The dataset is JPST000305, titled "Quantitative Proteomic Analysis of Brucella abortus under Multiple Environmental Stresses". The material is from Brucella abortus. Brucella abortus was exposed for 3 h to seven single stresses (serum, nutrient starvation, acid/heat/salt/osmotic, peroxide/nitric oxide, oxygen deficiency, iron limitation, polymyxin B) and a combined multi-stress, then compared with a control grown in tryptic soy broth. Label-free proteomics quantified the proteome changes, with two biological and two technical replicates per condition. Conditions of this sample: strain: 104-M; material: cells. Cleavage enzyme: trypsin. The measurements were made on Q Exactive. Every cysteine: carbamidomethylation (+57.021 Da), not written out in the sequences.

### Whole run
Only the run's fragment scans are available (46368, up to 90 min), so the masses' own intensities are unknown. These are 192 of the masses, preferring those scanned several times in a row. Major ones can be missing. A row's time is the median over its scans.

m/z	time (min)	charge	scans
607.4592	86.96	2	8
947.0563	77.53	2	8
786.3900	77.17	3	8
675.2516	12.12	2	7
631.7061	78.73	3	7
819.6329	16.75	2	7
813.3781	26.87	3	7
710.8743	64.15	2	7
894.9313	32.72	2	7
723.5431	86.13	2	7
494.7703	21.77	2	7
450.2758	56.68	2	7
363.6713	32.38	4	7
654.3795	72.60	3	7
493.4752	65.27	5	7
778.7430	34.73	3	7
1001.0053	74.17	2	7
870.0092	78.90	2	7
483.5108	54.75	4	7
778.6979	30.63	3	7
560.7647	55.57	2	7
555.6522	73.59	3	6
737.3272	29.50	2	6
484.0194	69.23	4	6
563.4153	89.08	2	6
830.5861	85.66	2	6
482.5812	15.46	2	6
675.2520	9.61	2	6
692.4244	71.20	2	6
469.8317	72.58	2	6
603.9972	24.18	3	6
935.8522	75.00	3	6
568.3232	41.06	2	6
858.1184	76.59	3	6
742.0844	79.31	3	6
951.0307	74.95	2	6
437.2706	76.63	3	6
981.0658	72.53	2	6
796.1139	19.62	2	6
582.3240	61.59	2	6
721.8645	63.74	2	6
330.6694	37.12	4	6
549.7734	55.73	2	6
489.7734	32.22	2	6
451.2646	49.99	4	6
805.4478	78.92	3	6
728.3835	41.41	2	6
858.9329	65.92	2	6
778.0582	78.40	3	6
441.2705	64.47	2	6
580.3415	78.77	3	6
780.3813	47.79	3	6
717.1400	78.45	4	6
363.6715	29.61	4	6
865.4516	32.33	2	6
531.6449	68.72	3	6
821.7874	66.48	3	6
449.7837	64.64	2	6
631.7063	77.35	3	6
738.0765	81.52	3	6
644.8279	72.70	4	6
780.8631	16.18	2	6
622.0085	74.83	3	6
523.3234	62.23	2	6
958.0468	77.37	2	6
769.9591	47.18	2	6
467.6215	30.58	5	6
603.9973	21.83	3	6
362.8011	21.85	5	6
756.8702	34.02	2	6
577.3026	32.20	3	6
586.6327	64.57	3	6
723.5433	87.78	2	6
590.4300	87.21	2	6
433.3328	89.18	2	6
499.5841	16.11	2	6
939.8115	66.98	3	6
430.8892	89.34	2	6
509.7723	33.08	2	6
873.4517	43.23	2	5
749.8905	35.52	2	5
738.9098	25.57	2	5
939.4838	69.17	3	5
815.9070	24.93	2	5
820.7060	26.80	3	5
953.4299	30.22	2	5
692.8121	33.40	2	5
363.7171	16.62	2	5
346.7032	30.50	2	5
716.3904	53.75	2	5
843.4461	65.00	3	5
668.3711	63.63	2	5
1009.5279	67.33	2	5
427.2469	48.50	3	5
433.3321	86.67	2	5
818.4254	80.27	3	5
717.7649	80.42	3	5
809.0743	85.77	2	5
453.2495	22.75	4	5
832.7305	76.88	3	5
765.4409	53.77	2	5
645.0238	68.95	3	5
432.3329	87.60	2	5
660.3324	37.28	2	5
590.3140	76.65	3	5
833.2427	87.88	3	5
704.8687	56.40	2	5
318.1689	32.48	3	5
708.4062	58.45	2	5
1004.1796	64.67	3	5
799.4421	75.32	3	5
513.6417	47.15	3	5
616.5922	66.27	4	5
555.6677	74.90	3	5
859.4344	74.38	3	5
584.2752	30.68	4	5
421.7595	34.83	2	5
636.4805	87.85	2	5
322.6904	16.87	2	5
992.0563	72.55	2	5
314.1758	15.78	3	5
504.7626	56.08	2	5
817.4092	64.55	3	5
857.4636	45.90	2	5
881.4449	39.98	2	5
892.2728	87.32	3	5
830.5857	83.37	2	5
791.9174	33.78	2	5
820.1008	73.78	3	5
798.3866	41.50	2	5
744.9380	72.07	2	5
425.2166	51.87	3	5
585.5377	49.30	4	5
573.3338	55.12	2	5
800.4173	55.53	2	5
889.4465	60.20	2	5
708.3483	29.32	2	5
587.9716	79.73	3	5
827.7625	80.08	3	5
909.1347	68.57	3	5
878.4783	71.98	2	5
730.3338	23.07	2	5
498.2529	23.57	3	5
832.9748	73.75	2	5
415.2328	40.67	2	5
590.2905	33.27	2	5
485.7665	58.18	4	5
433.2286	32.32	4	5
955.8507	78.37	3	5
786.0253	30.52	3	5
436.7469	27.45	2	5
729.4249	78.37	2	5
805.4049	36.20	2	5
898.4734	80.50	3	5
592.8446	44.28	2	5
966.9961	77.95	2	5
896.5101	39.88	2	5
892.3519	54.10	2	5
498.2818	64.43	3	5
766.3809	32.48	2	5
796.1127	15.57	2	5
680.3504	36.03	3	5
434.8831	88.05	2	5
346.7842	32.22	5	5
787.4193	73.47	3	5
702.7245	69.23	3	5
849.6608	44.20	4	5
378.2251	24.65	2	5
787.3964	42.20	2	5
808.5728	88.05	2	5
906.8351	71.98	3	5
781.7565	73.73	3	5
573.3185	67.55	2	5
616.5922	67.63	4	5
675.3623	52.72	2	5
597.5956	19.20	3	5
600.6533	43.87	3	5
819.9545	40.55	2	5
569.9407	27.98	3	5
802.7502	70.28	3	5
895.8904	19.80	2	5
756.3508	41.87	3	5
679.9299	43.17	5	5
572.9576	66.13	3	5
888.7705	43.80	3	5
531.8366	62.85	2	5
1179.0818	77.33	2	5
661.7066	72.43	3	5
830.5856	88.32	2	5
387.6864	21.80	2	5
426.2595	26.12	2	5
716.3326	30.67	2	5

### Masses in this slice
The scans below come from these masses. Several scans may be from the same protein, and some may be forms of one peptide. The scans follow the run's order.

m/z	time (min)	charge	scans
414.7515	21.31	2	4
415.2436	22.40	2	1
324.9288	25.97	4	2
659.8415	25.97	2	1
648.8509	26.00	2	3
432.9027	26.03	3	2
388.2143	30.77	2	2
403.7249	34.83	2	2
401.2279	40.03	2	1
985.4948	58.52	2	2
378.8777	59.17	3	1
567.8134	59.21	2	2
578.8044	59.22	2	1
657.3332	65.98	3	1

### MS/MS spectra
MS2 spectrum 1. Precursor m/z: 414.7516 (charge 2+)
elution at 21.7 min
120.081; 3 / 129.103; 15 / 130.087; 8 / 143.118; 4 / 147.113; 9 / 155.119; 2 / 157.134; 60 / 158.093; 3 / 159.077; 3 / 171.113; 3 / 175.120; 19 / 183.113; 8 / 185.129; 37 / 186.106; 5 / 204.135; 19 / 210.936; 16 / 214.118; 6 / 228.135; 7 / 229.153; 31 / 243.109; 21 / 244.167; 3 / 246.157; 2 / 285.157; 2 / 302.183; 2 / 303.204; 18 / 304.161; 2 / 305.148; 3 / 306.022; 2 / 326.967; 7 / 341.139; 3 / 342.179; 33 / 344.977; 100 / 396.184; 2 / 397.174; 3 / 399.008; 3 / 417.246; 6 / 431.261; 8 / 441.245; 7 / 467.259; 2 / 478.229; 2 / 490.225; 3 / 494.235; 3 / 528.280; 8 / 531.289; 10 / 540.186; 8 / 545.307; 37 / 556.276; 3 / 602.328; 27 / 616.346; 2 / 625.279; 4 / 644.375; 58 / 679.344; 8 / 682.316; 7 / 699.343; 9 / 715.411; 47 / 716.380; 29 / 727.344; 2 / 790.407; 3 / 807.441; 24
Rank 1: LAVNQVGK
Match confidence: near certain, 99%
Fragment ions: 147.11 y1+, 204.14 y2+, 303.20 y3+, 431.26 y4+, 545.31 y5+, 644.38 y6+, 715.41 y7+, 185.13 b2+, 129.10 y1-H2O+, 130.09 y1-NH3+, 528.28 y5-NH3+, 157.13 a2+, 285.16 int AVN, 342.18 int VNQ, 441.25 int VNQV

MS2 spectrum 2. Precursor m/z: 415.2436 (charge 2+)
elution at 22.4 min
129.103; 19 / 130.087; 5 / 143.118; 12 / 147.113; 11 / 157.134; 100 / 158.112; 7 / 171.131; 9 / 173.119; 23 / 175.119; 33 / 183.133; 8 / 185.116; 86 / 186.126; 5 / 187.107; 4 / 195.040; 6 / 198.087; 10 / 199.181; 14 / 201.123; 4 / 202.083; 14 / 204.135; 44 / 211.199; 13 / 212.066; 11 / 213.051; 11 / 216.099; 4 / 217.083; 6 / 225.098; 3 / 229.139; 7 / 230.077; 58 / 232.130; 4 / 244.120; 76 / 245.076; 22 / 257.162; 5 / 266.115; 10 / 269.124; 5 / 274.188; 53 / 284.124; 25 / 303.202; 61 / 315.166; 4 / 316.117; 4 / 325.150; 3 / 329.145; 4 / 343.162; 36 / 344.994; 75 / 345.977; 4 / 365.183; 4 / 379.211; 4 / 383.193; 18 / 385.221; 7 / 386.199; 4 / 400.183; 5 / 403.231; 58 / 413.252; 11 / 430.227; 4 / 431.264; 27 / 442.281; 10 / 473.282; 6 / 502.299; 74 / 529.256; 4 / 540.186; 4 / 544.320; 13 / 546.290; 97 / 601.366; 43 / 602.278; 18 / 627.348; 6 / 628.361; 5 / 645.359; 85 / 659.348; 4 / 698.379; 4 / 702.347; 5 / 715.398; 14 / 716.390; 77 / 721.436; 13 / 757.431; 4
Against scan 1, the neutral mass is about 0.98 Da heavier. The peaks in common include scan 1's y1+, y2+, y3+ and y4+. Moved by the same mass: scan 1's y5+ to 546.29, y6+ to 645.36, y7+ to 716.39.
Rank 1: LAVN[Deamidated]QVGK
Match confidence: near certain, 99%
Fragment ions: 147.11 y1+, 204.14 y2+, 303.20 y3+, 431.26 y4+, 546.29 y5+, 645.36 y6+, 716.39 y7+, 129.10 y1-H2O+, 130.09 y1-NH3+, 186.13 y2-H2O+, 187.11 y2-NH3+, 413.25 y4-H2O+, 157.13 a2+, 343.16 int VN[Deamidated]Q, 400.18 int N[Deamidated]QVG

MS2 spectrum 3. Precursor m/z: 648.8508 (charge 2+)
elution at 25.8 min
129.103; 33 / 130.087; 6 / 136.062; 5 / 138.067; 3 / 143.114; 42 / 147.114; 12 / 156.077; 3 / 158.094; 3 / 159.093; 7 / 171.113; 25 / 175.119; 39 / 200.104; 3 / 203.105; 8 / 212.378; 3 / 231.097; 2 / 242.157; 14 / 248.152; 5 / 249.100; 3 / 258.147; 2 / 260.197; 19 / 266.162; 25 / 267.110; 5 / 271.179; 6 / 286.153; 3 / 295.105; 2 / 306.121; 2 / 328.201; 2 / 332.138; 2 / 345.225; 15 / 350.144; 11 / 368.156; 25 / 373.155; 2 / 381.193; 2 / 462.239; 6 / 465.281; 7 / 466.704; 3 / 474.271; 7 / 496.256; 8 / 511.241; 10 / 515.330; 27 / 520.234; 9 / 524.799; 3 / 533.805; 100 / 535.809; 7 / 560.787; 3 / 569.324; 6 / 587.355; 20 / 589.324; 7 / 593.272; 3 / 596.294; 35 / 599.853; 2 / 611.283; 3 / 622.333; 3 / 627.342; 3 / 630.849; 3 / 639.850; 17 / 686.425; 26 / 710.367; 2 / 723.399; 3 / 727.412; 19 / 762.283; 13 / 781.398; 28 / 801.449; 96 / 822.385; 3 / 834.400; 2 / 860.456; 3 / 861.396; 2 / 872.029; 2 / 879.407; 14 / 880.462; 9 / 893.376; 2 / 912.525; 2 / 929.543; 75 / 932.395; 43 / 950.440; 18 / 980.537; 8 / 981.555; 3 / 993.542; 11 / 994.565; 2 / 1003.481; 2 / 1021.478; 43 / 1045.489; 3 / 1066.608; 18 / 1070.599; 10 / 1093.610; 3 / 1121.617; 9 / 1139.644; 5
Rank 1: TEHKDVLEGIR
Match confidence: near certain, 99%
Fragment ions: 175.12 y1+, 345.23 y3+, 474.27 y4+, 587.36 y5+, 686.43 y6+, 801.45 y7+, 929.54 y8+, 465.28 y8++, 1066.61 y9+, 533.81 y9++, 231.10 b2+, 368.16 b3+, 496.26 b4+, 611.28 b5+, 158.09 y1-NH3+, 271.18 y2-NH3+, 328.20 y3-NH3+, 912.53 y8-NH3+, 524.80 y9-H2O++, 589.32 y10-H2O++, 350.14 b3-H2O+, 593.27 b5-H2O+, 203.11 a2+, 639.85 precursor-H2O++, 171.11 int GI, 249.10 int EH-H2O, 266.16 int HK, 267.11 int EH, 381.19 int HKD
Looks chimeric with: AAGVNRPDVLQR [z=2] - 200.10 b3+, 515.33 y4+, 727.41 y6+, 781.40 b8+, 880.46 b9+, 1121.62 b11+

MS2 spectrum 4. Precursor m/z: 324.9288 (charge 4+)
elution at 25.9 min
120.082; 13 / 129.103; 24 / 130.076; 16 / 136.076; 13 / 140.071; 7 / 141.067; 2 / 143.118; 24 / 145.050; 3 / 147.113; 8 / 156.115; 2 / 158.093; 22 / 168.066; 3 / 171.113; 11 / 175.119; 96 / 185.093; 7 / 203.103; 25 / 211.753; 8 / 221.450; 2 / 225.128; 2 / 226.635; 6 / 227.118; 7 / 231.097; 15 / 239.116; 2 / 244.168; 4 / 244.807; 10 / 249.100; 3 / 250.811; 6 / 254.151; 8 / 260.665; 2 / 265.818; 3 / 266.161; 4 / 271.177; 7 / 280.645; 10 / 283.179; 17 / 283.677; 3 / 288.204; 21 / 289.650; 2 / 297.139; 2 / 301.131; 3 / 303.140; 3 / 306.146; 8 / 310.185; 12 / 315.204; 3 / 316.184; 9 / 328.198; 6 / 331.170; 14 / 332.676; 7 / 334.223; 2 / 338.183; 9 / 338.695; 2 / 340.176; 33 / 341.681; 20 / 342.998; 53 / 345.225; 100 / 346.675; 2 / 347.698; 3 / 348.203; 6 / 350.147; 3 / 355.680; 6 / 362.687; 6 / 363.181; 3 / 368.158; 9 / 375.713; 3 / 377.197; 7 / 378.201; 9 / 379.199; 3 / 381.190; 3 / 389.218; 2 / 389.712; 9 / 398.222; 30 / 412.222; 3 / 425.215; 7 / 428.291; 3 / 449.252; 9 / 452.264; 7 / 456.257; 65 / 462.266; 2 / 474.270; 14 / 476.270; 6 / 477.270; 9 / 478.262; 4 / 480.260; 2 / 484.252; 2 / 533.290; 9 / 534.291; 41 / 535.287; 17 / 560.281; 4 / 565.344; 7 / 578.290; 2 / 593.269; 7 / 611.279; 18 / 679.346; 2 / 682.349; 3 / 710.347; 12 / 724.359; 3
Same neutral mass as scan 3, in a different charge state and at about the same time. Shared peaks include that scan's b2+, b3+, b5+, y1+, y3+ and y4+.
Rank 1: TEHKDVLEGIR
Match confidence: near certain, 99%
Fragment ions: 175.12 y1+, 288.20 y2+, 345.23 y3+, 474.27 y4+, 231.10 b2+, 368.16 b3+, 611.28 b5+, 306.15 b5++, 710.35 b6+, 355.68 b6++, 412.22 b7++, 158.09 y1-NH3+, 271.18 y2-NH3+, 328.20 y3-NH3+, 456.26 y4-H2O+, 350.15 b3-H2O+, 593.27 b5-H2O+, 297.14 b5-H2O++, 346.68 b6-H2O++, 203.10 a2+, 682.35 a6+, 143.12 int GI-CO, 171.11 int GI, 266.16 int HK, 381.19 int HKD, 480.26 int HKDV

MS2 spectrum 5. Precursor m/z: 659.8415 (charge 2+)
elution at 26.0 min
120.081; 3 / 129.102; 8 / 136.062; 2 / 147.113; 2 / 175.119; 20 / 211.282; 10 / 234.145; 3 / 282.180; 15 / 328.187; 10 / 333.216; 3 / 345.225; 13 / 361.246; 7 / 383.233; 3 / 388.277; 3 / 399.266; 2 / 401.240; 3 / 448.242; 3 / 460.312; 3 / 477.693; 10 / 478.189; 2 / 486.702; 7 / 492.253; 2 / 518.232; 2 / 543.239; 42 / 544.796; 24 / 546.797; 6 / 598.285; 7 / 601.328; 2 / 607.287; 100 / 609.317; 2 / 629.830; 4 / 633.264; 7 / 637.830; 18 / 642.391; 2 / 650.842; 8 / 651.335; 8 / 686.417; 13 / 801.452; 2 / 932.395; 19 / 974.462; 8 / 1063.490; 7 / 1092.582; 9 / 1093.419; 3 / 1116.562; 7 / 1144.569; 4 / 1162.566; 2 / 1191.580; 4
Against scan 3, the neutral mass is about 21.98 Da heavier. The peaks in common include scan 3's y1+, y3+, y6+ and y7+. Moved by the same mass: that scan's b4+ to 518.23, b5+ to 633.26.
Rank 1: TEHKDVLEGIR with a sodium ion in place of a proton (+21.982 Da); the site is not settled
Match confidence: very likely, 90%
Fragment ions: 175.12 y1+, 345.23 y3+, 686.42 y6+, 801.45 y7+, 609.32 y10++, 518.23 b4+, 633.26 b5+, 974.46 b8+, 1144.57 b10+, 1116.56 a10+, 650.84 precursor-H2O++, 651.34 precursor-NH3++

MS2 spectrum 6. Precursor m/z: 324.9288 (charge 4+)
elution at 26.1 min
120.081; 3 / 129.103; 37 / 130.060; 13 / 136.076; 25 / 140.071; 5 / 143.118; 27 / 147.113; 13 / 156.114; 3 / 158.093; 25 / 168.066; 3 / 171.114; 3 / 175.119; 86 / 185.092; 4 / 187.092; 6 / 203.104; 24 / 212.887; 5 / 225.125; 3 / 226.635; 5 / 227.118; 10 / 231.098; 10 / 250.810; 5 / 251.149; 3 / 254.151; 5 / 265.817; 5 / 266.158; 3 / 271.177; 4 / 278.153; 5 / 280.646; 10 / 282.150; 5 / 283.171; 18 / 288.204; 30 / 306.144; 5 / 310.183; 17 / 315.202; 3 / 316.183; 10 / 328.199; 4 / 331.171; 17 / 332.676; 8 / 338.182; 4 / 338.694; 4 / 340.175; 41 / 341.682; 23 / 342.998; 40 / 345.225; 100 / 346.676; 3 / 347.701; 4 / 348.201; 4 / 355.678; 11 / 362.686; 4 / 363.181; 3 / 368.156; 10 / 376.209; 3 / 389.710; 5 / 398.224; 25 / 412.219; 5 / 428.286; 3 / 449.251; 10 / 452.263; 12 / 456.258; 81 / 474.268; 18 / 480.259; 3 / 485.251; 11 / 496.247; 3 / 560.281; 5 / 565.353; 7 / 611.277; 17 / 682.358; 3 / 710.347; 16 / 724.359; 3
Same precursor as scan 4 and at about the same time. Recurring here: that scan's b5++, b6+, b6++, b7++, y1+, y2+, y3+ and y4+.
Rank 1: TEHKDVLEGIR
Match confidence: near certain, 99%
Fragment ions: 175.12 y1+, 288.20 y2+, 345.23 y3+, 474.27 y4+, 231.10 b2+, 368.16 b3+, 496.25 b4+, 611.28 b5+, 306.14 b5++, 710.35 b6+, 355.68 b6++, 412.22 b7++, 158.09 y1-NH3+, 271.18 y2-NH3+, 328.20 y3-NH3+, 456.26 y4-H2O+, 346.68 b6-H2O++, 203.10 a2+, 682.36 a6+, 143.12 int GI-CO, 171.11 int GI, 480.26 int HKDV

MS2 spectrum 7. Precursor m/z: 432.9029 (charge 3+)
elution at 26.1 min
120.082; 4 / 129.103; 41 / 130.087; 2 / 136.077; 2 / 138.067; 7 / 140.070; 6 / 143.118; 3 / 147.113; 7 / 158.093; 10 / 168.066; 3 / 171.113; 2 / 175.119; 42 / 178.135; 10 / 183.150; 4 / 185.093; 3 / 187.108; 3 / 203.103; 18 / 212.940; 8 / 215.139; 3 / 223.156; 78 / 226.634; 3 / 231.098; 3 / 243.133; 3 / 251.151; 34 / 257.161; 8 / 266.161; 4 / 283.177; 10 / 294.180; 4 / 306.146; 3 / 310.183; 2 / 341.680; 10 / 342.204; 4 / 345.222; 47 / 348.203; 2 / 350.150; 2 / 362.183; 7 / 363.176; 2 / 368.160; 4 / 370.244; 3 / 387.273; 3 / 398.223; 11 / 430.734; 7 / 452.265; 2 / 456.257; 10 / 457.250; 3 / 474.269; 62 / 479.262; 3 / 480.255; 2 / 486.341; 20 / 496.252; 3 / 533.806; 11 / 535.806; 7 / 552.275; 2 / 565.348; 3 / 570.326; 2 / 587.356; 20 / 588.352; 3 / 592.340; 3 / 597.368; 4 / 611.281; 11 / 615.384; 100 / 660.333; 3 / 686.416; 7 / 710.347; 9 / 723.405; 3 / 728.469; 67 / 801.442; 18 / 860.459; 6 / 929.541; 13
The same neutral mass as scan 3, at another charge and at about the same time. Recurring here: scan 3's y1+, y3+, y4+, y5+, y6+, y7+, y8+ and y9++.
Rank 1: TEHKDVLEGIR
Match confidence: near certain, 99%
Fragment ions: 175.12 y1+, 345.22 y3+, 474.27 y4+, 587.36 y5+, 294.18 y5++, 686.42 y6+, 801.44 y7+, 929.54 y8+, 533.81 y9++, 231.10 b2+, 368.16 b3+, 496.25 b4+, 611.28 b5+, 306.15 b5++, 710.35 b6+, 158.09 y1-NH3+, 456.26 y4-H2O+, 570.33 y5-NH3+, 350.15 b3-H2O+, 203.10 a2+, 342.20 int VLE, 480.26 int HKDV
Looks chimeric with: HIEVIVR [z=2] - 251.15 b2+, 387.27 y3+, 479.26 b4+, 486.34 y4+, 615.38 y5+, 728.47 y6+

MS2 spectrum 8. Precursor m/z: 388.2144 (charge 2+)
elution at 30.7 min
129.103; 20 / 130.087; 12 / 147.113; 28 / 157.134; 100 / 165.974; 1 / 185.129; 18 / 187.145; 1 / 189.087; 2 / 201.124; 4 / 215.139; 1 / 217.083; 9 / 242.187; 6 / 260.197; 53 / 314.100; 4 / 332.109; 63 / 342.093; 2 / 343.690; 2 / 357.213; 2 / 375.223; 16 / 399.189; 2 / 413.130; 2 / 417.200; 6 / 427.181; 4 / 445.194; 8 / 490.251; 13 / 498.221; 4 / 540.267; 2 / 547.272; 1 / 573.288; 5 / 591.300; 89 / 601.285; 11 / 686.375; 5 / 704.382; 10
Rank 1: ALTDDLK
Match confidence: near certain, 99%
Fragment ions: 147.11 y1+, 260.20 y2+, 375.22 y3+, 490.25 y4+, 591.30 y5+, 704.38 y6+, 185.13 b2+, 129.10 y1-H2O+, 130.09 y1-NH3+, 242.19 y2-H2O+, 357.21 y3-H2O+, 573.29 y5-H2O+, 686.38 y6-H2O+, 343.69 y6-H2O++, 498.22 b5-H2O+, 157.13 a2+, 187.15 int LT-CO, 189.09 int TD-CO, 215.14 int LT, 217.08 int TD, 314.10 int TDD-H2O, 332.11 int TDD, 445.19 int LTDD

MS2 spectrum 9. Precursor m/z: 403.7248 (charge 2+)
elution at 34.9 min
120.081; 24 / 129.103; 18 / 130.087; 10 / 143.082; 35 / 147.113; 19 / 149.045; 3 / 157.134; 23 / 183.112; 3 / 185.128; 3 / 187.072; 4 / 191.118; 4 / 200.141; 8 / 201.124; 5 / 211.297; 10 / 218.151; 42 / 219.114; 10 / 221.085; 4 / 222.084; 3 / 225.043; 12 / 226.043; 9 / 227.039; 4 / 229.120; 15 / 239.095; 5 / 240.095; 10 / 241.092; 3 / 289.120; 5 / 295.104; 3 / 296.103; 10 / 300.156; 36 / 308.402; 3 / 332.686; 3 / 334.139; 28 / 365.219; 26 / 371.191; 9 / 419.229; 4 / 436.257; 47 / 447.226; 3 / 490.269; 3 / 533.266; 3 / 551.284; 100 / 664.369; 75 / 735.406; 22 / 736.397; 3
Rank 1: AAIDAFAK
Match confidence: near certain, 99%
Fragment ions: 147.11 y1+, 218.15 y2+, 365.22 y3+, 436.26 y4+, 551.28 y5+, 664.37 y6+, 332.69 y6++, 735.41 y7+, 143.08 b2+, 371.19 b4+, 129.10 y1-H2O+, 130.09 y1-NH3+, 200.14 y2-H2O+, 201.12 y2-NH3+, 419.23 y4-NH3+, 157.13 int AI-CO, 185.13 int AI, 187.07 int DA, 191.12 int AF-CO, 219.11 int AF, 229.12 int ID, 300.16 int AID, 334.14 int DAF, 447.23 int IDAF, 120.08 F immonium

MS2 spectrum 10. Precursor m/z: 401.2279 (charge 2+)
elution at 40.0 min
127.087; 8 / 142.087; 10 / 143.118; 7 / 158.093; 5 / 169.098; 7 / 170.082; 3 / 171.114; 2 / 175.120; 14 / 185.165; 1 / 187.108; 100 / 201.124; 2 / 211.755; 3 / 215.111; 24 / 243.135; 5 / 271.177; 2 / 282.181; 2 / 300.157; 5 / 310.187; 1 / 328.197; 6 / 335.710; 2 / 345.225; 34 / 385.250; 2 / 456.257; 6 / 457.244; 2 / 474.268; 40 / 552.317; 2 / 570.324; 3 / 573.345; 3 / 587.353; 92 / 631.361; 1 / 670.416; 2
Relative to scan 4, the neutral mass is about 495.24 Da lighter. Shared peaks include scan 4's y1+, y3+ and y4+.
Rank 1: DVLEGIR
Match confidence: near certain, 99%
Fragment ions: 175.12 y1+, 345.23 y3+, 474.27 y4+, 587.35 y5+, 158.09 y1-NH3+, 271.18 y2-NH3+, 328.20 y3-NH3+, 456.26 y4-H2O+, 457.24 y4-NH3+, 570.32 y5-NH3+, 187.11 a2+, 143.12 int GI-CO, 171.11 int GI, 243.14 int LE, 300.16 int LEG

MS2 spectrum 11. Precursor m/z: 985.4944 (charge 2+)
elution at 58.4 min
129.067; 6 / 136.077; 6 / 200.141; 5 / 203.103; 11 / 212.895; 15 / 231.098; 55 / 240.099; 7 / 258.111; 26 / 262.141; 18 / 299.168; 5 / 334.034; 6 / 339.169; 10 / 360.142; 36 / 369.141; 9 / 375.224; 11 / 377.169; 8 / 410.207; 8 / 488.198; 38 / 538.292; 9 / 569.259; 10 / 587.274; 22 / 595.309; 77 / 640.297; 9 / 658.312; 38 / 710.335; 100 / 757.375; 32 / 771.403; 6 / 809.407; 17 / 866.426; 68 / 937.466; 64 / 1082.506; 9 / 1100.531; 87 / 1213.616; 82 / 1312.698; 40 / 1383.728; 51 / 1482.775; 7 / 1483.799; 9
Rank 1: TEEQVAVIYAGVN[Deamidated]GYLDK
Match confidence: near certain, 99%
Fragment ions: 262.14 y2+, 375.22 y3+, 538.29 y4+, 595.31 y5+, 710.34 y6+, 809.41 y7+, 866.43 y8+, 937.47 y9+, 1100.53 y10+, 1213.62 y11+, 1312.70 y12+, 1383.73 y13+, 1482.78 y14+, 231.10 b2+, 360.14 b3+, 488.20 b4+, 587.27 b5+, 658.31 b6+, 757.38 b7+, 1082.51 y10-H2O+, 569.26 b5-H2O+, 640.30 b6-H2O+, 203.10 a2+, 129.07 int AG, 240.10 int EQ-H2O, 258.11 int EQ, 136.08 Y immonium

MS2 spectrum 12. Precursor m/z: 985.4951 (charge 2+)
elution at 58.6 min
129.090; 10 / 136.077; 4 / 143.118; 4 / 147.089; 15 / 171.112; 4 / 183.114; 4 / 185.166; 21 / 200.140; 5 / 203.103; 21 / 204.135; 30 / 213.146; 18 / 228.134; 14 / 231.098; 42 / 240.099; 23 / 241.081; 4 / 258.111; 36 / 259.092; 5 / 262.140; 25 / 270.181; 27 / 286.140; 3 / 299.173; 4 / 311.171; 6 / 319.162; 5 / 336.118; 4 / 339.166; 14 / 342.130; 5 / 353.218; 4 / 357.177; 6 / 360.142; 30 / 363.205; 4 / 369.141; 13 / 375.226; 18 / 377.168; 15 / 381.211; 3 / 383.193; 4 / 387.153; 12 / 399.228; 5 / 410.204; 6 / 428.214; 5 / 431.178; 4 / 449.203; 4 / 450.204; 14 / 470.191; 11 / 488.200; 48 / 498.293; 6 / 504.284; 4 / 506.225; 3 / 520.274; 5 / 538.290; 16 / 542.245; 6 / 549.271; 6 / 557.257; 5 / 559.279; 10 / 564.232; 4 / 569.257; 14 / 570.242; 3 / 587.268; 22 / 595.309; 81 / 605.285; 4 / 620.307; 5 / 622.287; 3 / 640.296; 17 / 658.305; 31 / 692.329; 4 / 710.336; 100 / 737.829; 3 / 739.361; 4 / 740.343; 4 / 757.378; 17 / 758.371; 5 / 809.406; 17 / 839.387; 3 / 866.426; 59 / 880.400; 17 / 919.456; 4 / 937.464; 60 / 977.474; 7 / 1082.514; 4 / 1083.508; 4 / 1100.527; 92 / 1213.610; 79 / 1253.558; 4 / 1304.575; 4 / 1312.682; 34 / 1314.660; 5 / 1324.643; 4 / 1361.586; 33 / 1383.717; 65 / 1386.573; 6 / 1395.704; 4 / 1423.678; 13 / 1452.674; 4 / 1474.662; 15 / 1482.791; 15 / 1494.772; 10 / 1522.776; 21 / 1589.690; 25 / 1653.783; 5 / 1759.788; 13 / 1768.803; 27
The same precursor as scan 11 and at about the same time. Shared peaks include that scan's y7+, y8+, y9+, y10+, y11+, y12+, y13+ and y14+.
Rank 1: TEEQVAVIYAGVN[Deamidated]GYLDK
Match confidence: near certain, 99%
Fragment ions: 262.14 y2+, 375.23 y3+, 538.29 y4+, 595.31 y5+, 710.34 y6+, 809.41 y7+, 866.43 y8+, 937.46 y9+, 1100.53 y10+, 1213.61 y11+, 1312.68 y12+, 1383.72 y13+, 1482.79 y14+, 231.10 b2+, 360.14 b3+, 488.20 b4+, 587.27 b5+, 658.31 b6+, 757.38 b7+, 520.27 y4-H2O+, 692.33 y6-H2O+, 919.46 y9-H2O+, 1082.51 y10-H2O+, 1083.51 y10-NH3+, 342.13 b3-H2O+, 470.19 b4-H2O+, 569.26 b5-H2O+, 570.24 b5-NH3+, 640.30 b6-H2O+, 739.36 b7-H2O+, 740.34 b7-NH3+, 203.10 a2+, 143.12 int VA-CO, 171.11 int VA, 200.14 int QV-CO, 228.13 int QV, 241.08 int EE-H2O, 259.09 int EE, 270.18 int VAV, 299.17 int QVA, 336.12 int N[Deamidated]GY, 339.17 int EQV-H2O, 357.18 int EQV, 369.14 int EEQ-H2O, 387.15 int EEQ, 428.21 int EQVA, 449.20 int N[Deamidated]GYL, 136.08 Y immonium

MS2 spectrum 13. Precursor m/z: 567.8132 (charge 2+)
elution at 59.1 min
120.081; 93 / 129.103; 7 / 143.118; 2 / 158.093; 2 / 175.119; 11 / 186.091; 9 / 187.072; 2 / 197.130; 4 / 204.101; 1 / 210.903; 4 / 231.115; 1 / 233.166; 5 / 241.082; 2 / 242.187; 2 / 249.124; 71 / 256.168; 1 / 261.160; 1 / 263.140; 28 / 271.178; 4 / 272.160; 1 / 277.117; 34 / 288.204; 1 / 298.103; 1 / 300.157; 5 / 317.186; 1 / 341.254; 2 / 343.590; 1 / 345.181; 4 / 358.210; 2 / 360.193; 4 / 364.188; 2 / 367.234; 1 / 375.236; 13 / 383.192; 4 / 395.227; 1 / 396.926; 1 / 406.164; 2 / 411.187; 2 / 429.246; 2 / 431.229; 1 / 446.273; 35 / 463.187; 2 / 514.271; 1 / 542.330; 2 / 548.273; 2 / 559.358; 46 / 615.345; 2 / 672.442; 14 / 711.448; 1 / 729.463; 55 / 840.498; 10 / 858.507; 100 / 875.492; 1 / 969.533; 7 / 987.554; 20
Rank 1: FEEGLLASLR
Match confidence: near certain, 99%
Fragment ions: 175.12 y1+, 288.20 y2+, 375.24 y3+, 446.27 y4+, 559.36 y5+, 672.44 y6+, 729.46 y7+, 858.51 y8+, 987.55 y9+, 277.12 b2+, 406.16 b3+, 463.19 b4+, 158.09 y1-NH3+, 271.18 y2-NH3+, 358.21 y3-NH3+, 429.25 y4-NH3+, 542.33 y5-NH3+, 711.45 y7-H2O+, 840.50 y8-H2O+, 969.53 y9-H2O+, 249.12 a2+, 187.07 int EG, 272.16 int LAS, 300.16 int EGL, 120.08 F immonium

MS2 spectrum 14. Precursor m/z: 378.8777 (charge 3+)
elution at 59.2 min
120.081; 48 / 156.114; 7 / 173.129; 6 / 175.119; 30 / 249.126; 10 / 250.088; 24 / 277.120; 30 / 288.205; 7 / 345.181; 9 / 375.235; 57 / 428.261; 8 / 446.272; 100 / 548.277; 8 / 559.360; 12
Same neutral mass as scan 13, at another charge and at about the same time. The peaks in common include that scan's b2+, y1+, y2+, y3+, y4+ and y5+.
Rank 1: FEEGLLASLR
Match confidence: near certain, 99%
Fragment ions: 175.12 y1+, 288.21 y2+, 375.24 y3+, 446.27 y4+, 559.36 y5+, 277.12 b2+, 428.26 y4-H2O+, 249.13 a2+, 120.08 F immonium

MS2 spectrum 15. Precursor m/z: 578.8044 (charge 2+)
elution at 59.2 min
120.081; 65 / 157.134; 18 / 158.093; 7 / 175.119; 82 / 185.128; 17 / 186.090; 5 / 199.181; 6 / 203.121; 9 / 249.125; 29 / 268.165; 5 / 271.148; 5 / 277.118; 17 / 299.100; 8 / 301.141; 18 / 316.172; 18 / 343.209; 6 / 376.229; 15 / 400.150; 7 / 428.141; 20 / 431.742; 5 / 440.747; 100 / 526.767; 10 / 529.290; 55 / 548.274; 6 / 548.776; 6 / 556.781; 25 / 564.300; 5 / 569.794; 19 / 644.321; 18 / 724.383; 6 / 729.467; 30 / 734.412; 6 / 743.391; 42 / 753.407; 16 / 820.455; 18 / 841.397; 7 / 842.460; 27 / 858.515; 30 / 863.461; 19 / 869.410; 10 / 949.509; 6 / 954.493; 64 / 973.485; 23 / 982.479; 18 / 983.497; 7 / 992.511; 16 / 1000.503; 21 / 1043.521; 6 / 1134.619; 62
Rank 1: FEEGLLASLR with a sodium ion in place of a proton (+21.982 Da); the site is not settled
Match confidence: long shot, 25%
Fragment ions: 175.12 y1+, 729.47 y7+, 858.52 y8+, 299.10 b2+, 428.14 b3+, 869.41 b8+, 982.48 b9+, 158.09 y1-NH3+, 992.51 y9-NH3+, 400.15 a3+, 954.49 a9+, 569.79 precursor-H2O++, 120.08 F immonium

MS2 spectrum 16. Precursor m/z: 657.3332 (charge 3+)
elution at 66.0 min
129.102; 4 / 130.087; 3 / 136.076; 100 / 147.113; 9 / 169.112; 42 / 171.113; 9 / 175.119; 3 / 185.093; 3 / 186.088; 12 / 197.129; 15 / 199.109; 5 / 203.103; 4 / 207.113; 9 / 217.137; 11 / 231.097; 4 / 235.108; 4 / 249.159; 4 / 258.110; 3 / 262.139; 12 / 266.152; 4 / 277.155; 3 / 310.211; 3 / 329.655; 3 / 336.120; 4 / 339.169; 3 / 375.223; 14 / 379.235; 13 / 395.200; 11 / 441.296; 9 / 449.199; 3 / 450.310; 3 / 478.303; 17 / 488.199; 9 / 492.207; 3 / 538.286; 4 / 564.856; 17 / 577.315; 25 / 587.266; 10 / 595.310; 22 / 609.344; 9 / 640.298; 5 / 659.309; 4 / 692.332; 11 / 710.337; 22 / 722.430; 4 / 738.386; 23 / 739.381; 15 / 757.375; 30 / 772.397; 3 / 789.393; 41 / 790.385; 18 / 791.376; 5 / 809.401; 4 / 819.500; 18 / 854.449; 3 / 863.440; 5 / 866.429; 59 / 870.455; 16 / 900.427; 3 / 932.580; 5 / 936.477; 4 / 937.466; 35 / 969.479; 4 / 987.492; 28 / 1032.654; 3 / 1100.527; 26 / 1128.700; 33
Same neutral mass as scan 12, at another charge, but 7 min later. The peaks in common include scan 12's y3+, y4+, y5+, y6+, y7+, y8+, y9+ and y10+.
Rank 1: TEEQVAVIYAGVN[Deamidated]GYLDK
Match confidence: near certain, 99%
Fragment ions: 147.11 y1+, 262.14 y2+, 375.22 y3+, 538.29 y4+, 595.31 y5+, 710.34 y6+, 809.40 y7+, 866.43 y8+, 937.47 y9+, 1100.53 y10+, 231.10 b2+, 488.20 b4+, 587.27 b5+, 757.38 b7+, 870.46 b8+, 129.10 y1-H2O+, 130.09 y1-NH3+, 692.33 y6-H2O+, 640.30 b6-H2O+, 203.10 a2+, 171.11 int VA, 207.11 int YA-CO, 235.11 int YA, 249.16 int IY-CO, 258.11 int EQ, 277.16 int IY, 336.12 int N[Deamidated]GY, 136.08 Y immonium

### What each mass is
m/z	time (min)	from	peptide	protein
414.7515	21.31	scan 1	LAVNQVGK	atpA
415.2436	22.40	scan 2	LAVN[Deamidated]QVGK	atpA
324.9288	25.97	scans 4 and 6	TEHKDVLEGIR	atpA
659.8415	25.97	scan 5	TEHKDVLEGIR, carrying a sodium ion in place of a proton (+21.982 Da) at an undetermined site	atpA
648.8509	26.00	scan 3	TEHKDVLEGIR	atpA
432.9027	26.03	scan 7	TEHKDVLEGIR	atpA
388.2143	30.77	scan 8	ALTDDLK	atpA
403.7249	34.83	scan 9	AAIDAFAK	atpA
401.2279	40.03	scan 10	DVLEGIR	atpA
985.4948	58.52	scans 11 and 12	TEEQVAVIYAGVN[Deamidated]GYLDK	atpA
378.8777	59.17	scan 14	FEEGLLASLR	atpA
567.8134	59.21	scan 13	FEEGLLASLR	atpA
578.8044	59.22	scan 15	FEEGLLASLR, carrying a sodium ion in place of a proton (+21.982 Da) at an undetermined site (only a guess)	atpA, if the peptide is right
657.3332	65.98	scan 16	TEEQVAVIYAGVN[Deamidated]GYLDK	atpA

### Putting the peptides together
- Scans 1, 2, 3, 4, 5, 6, 7, 8, 9, 10, 11, 12, 13, 14 and 16: 7 peptides of ATP synthase subunit alpha (atpA, Q57B86). These scans cover residues 438-484, 488-494 and 499-506 of its 509 residues. Scan 15 may belong here too.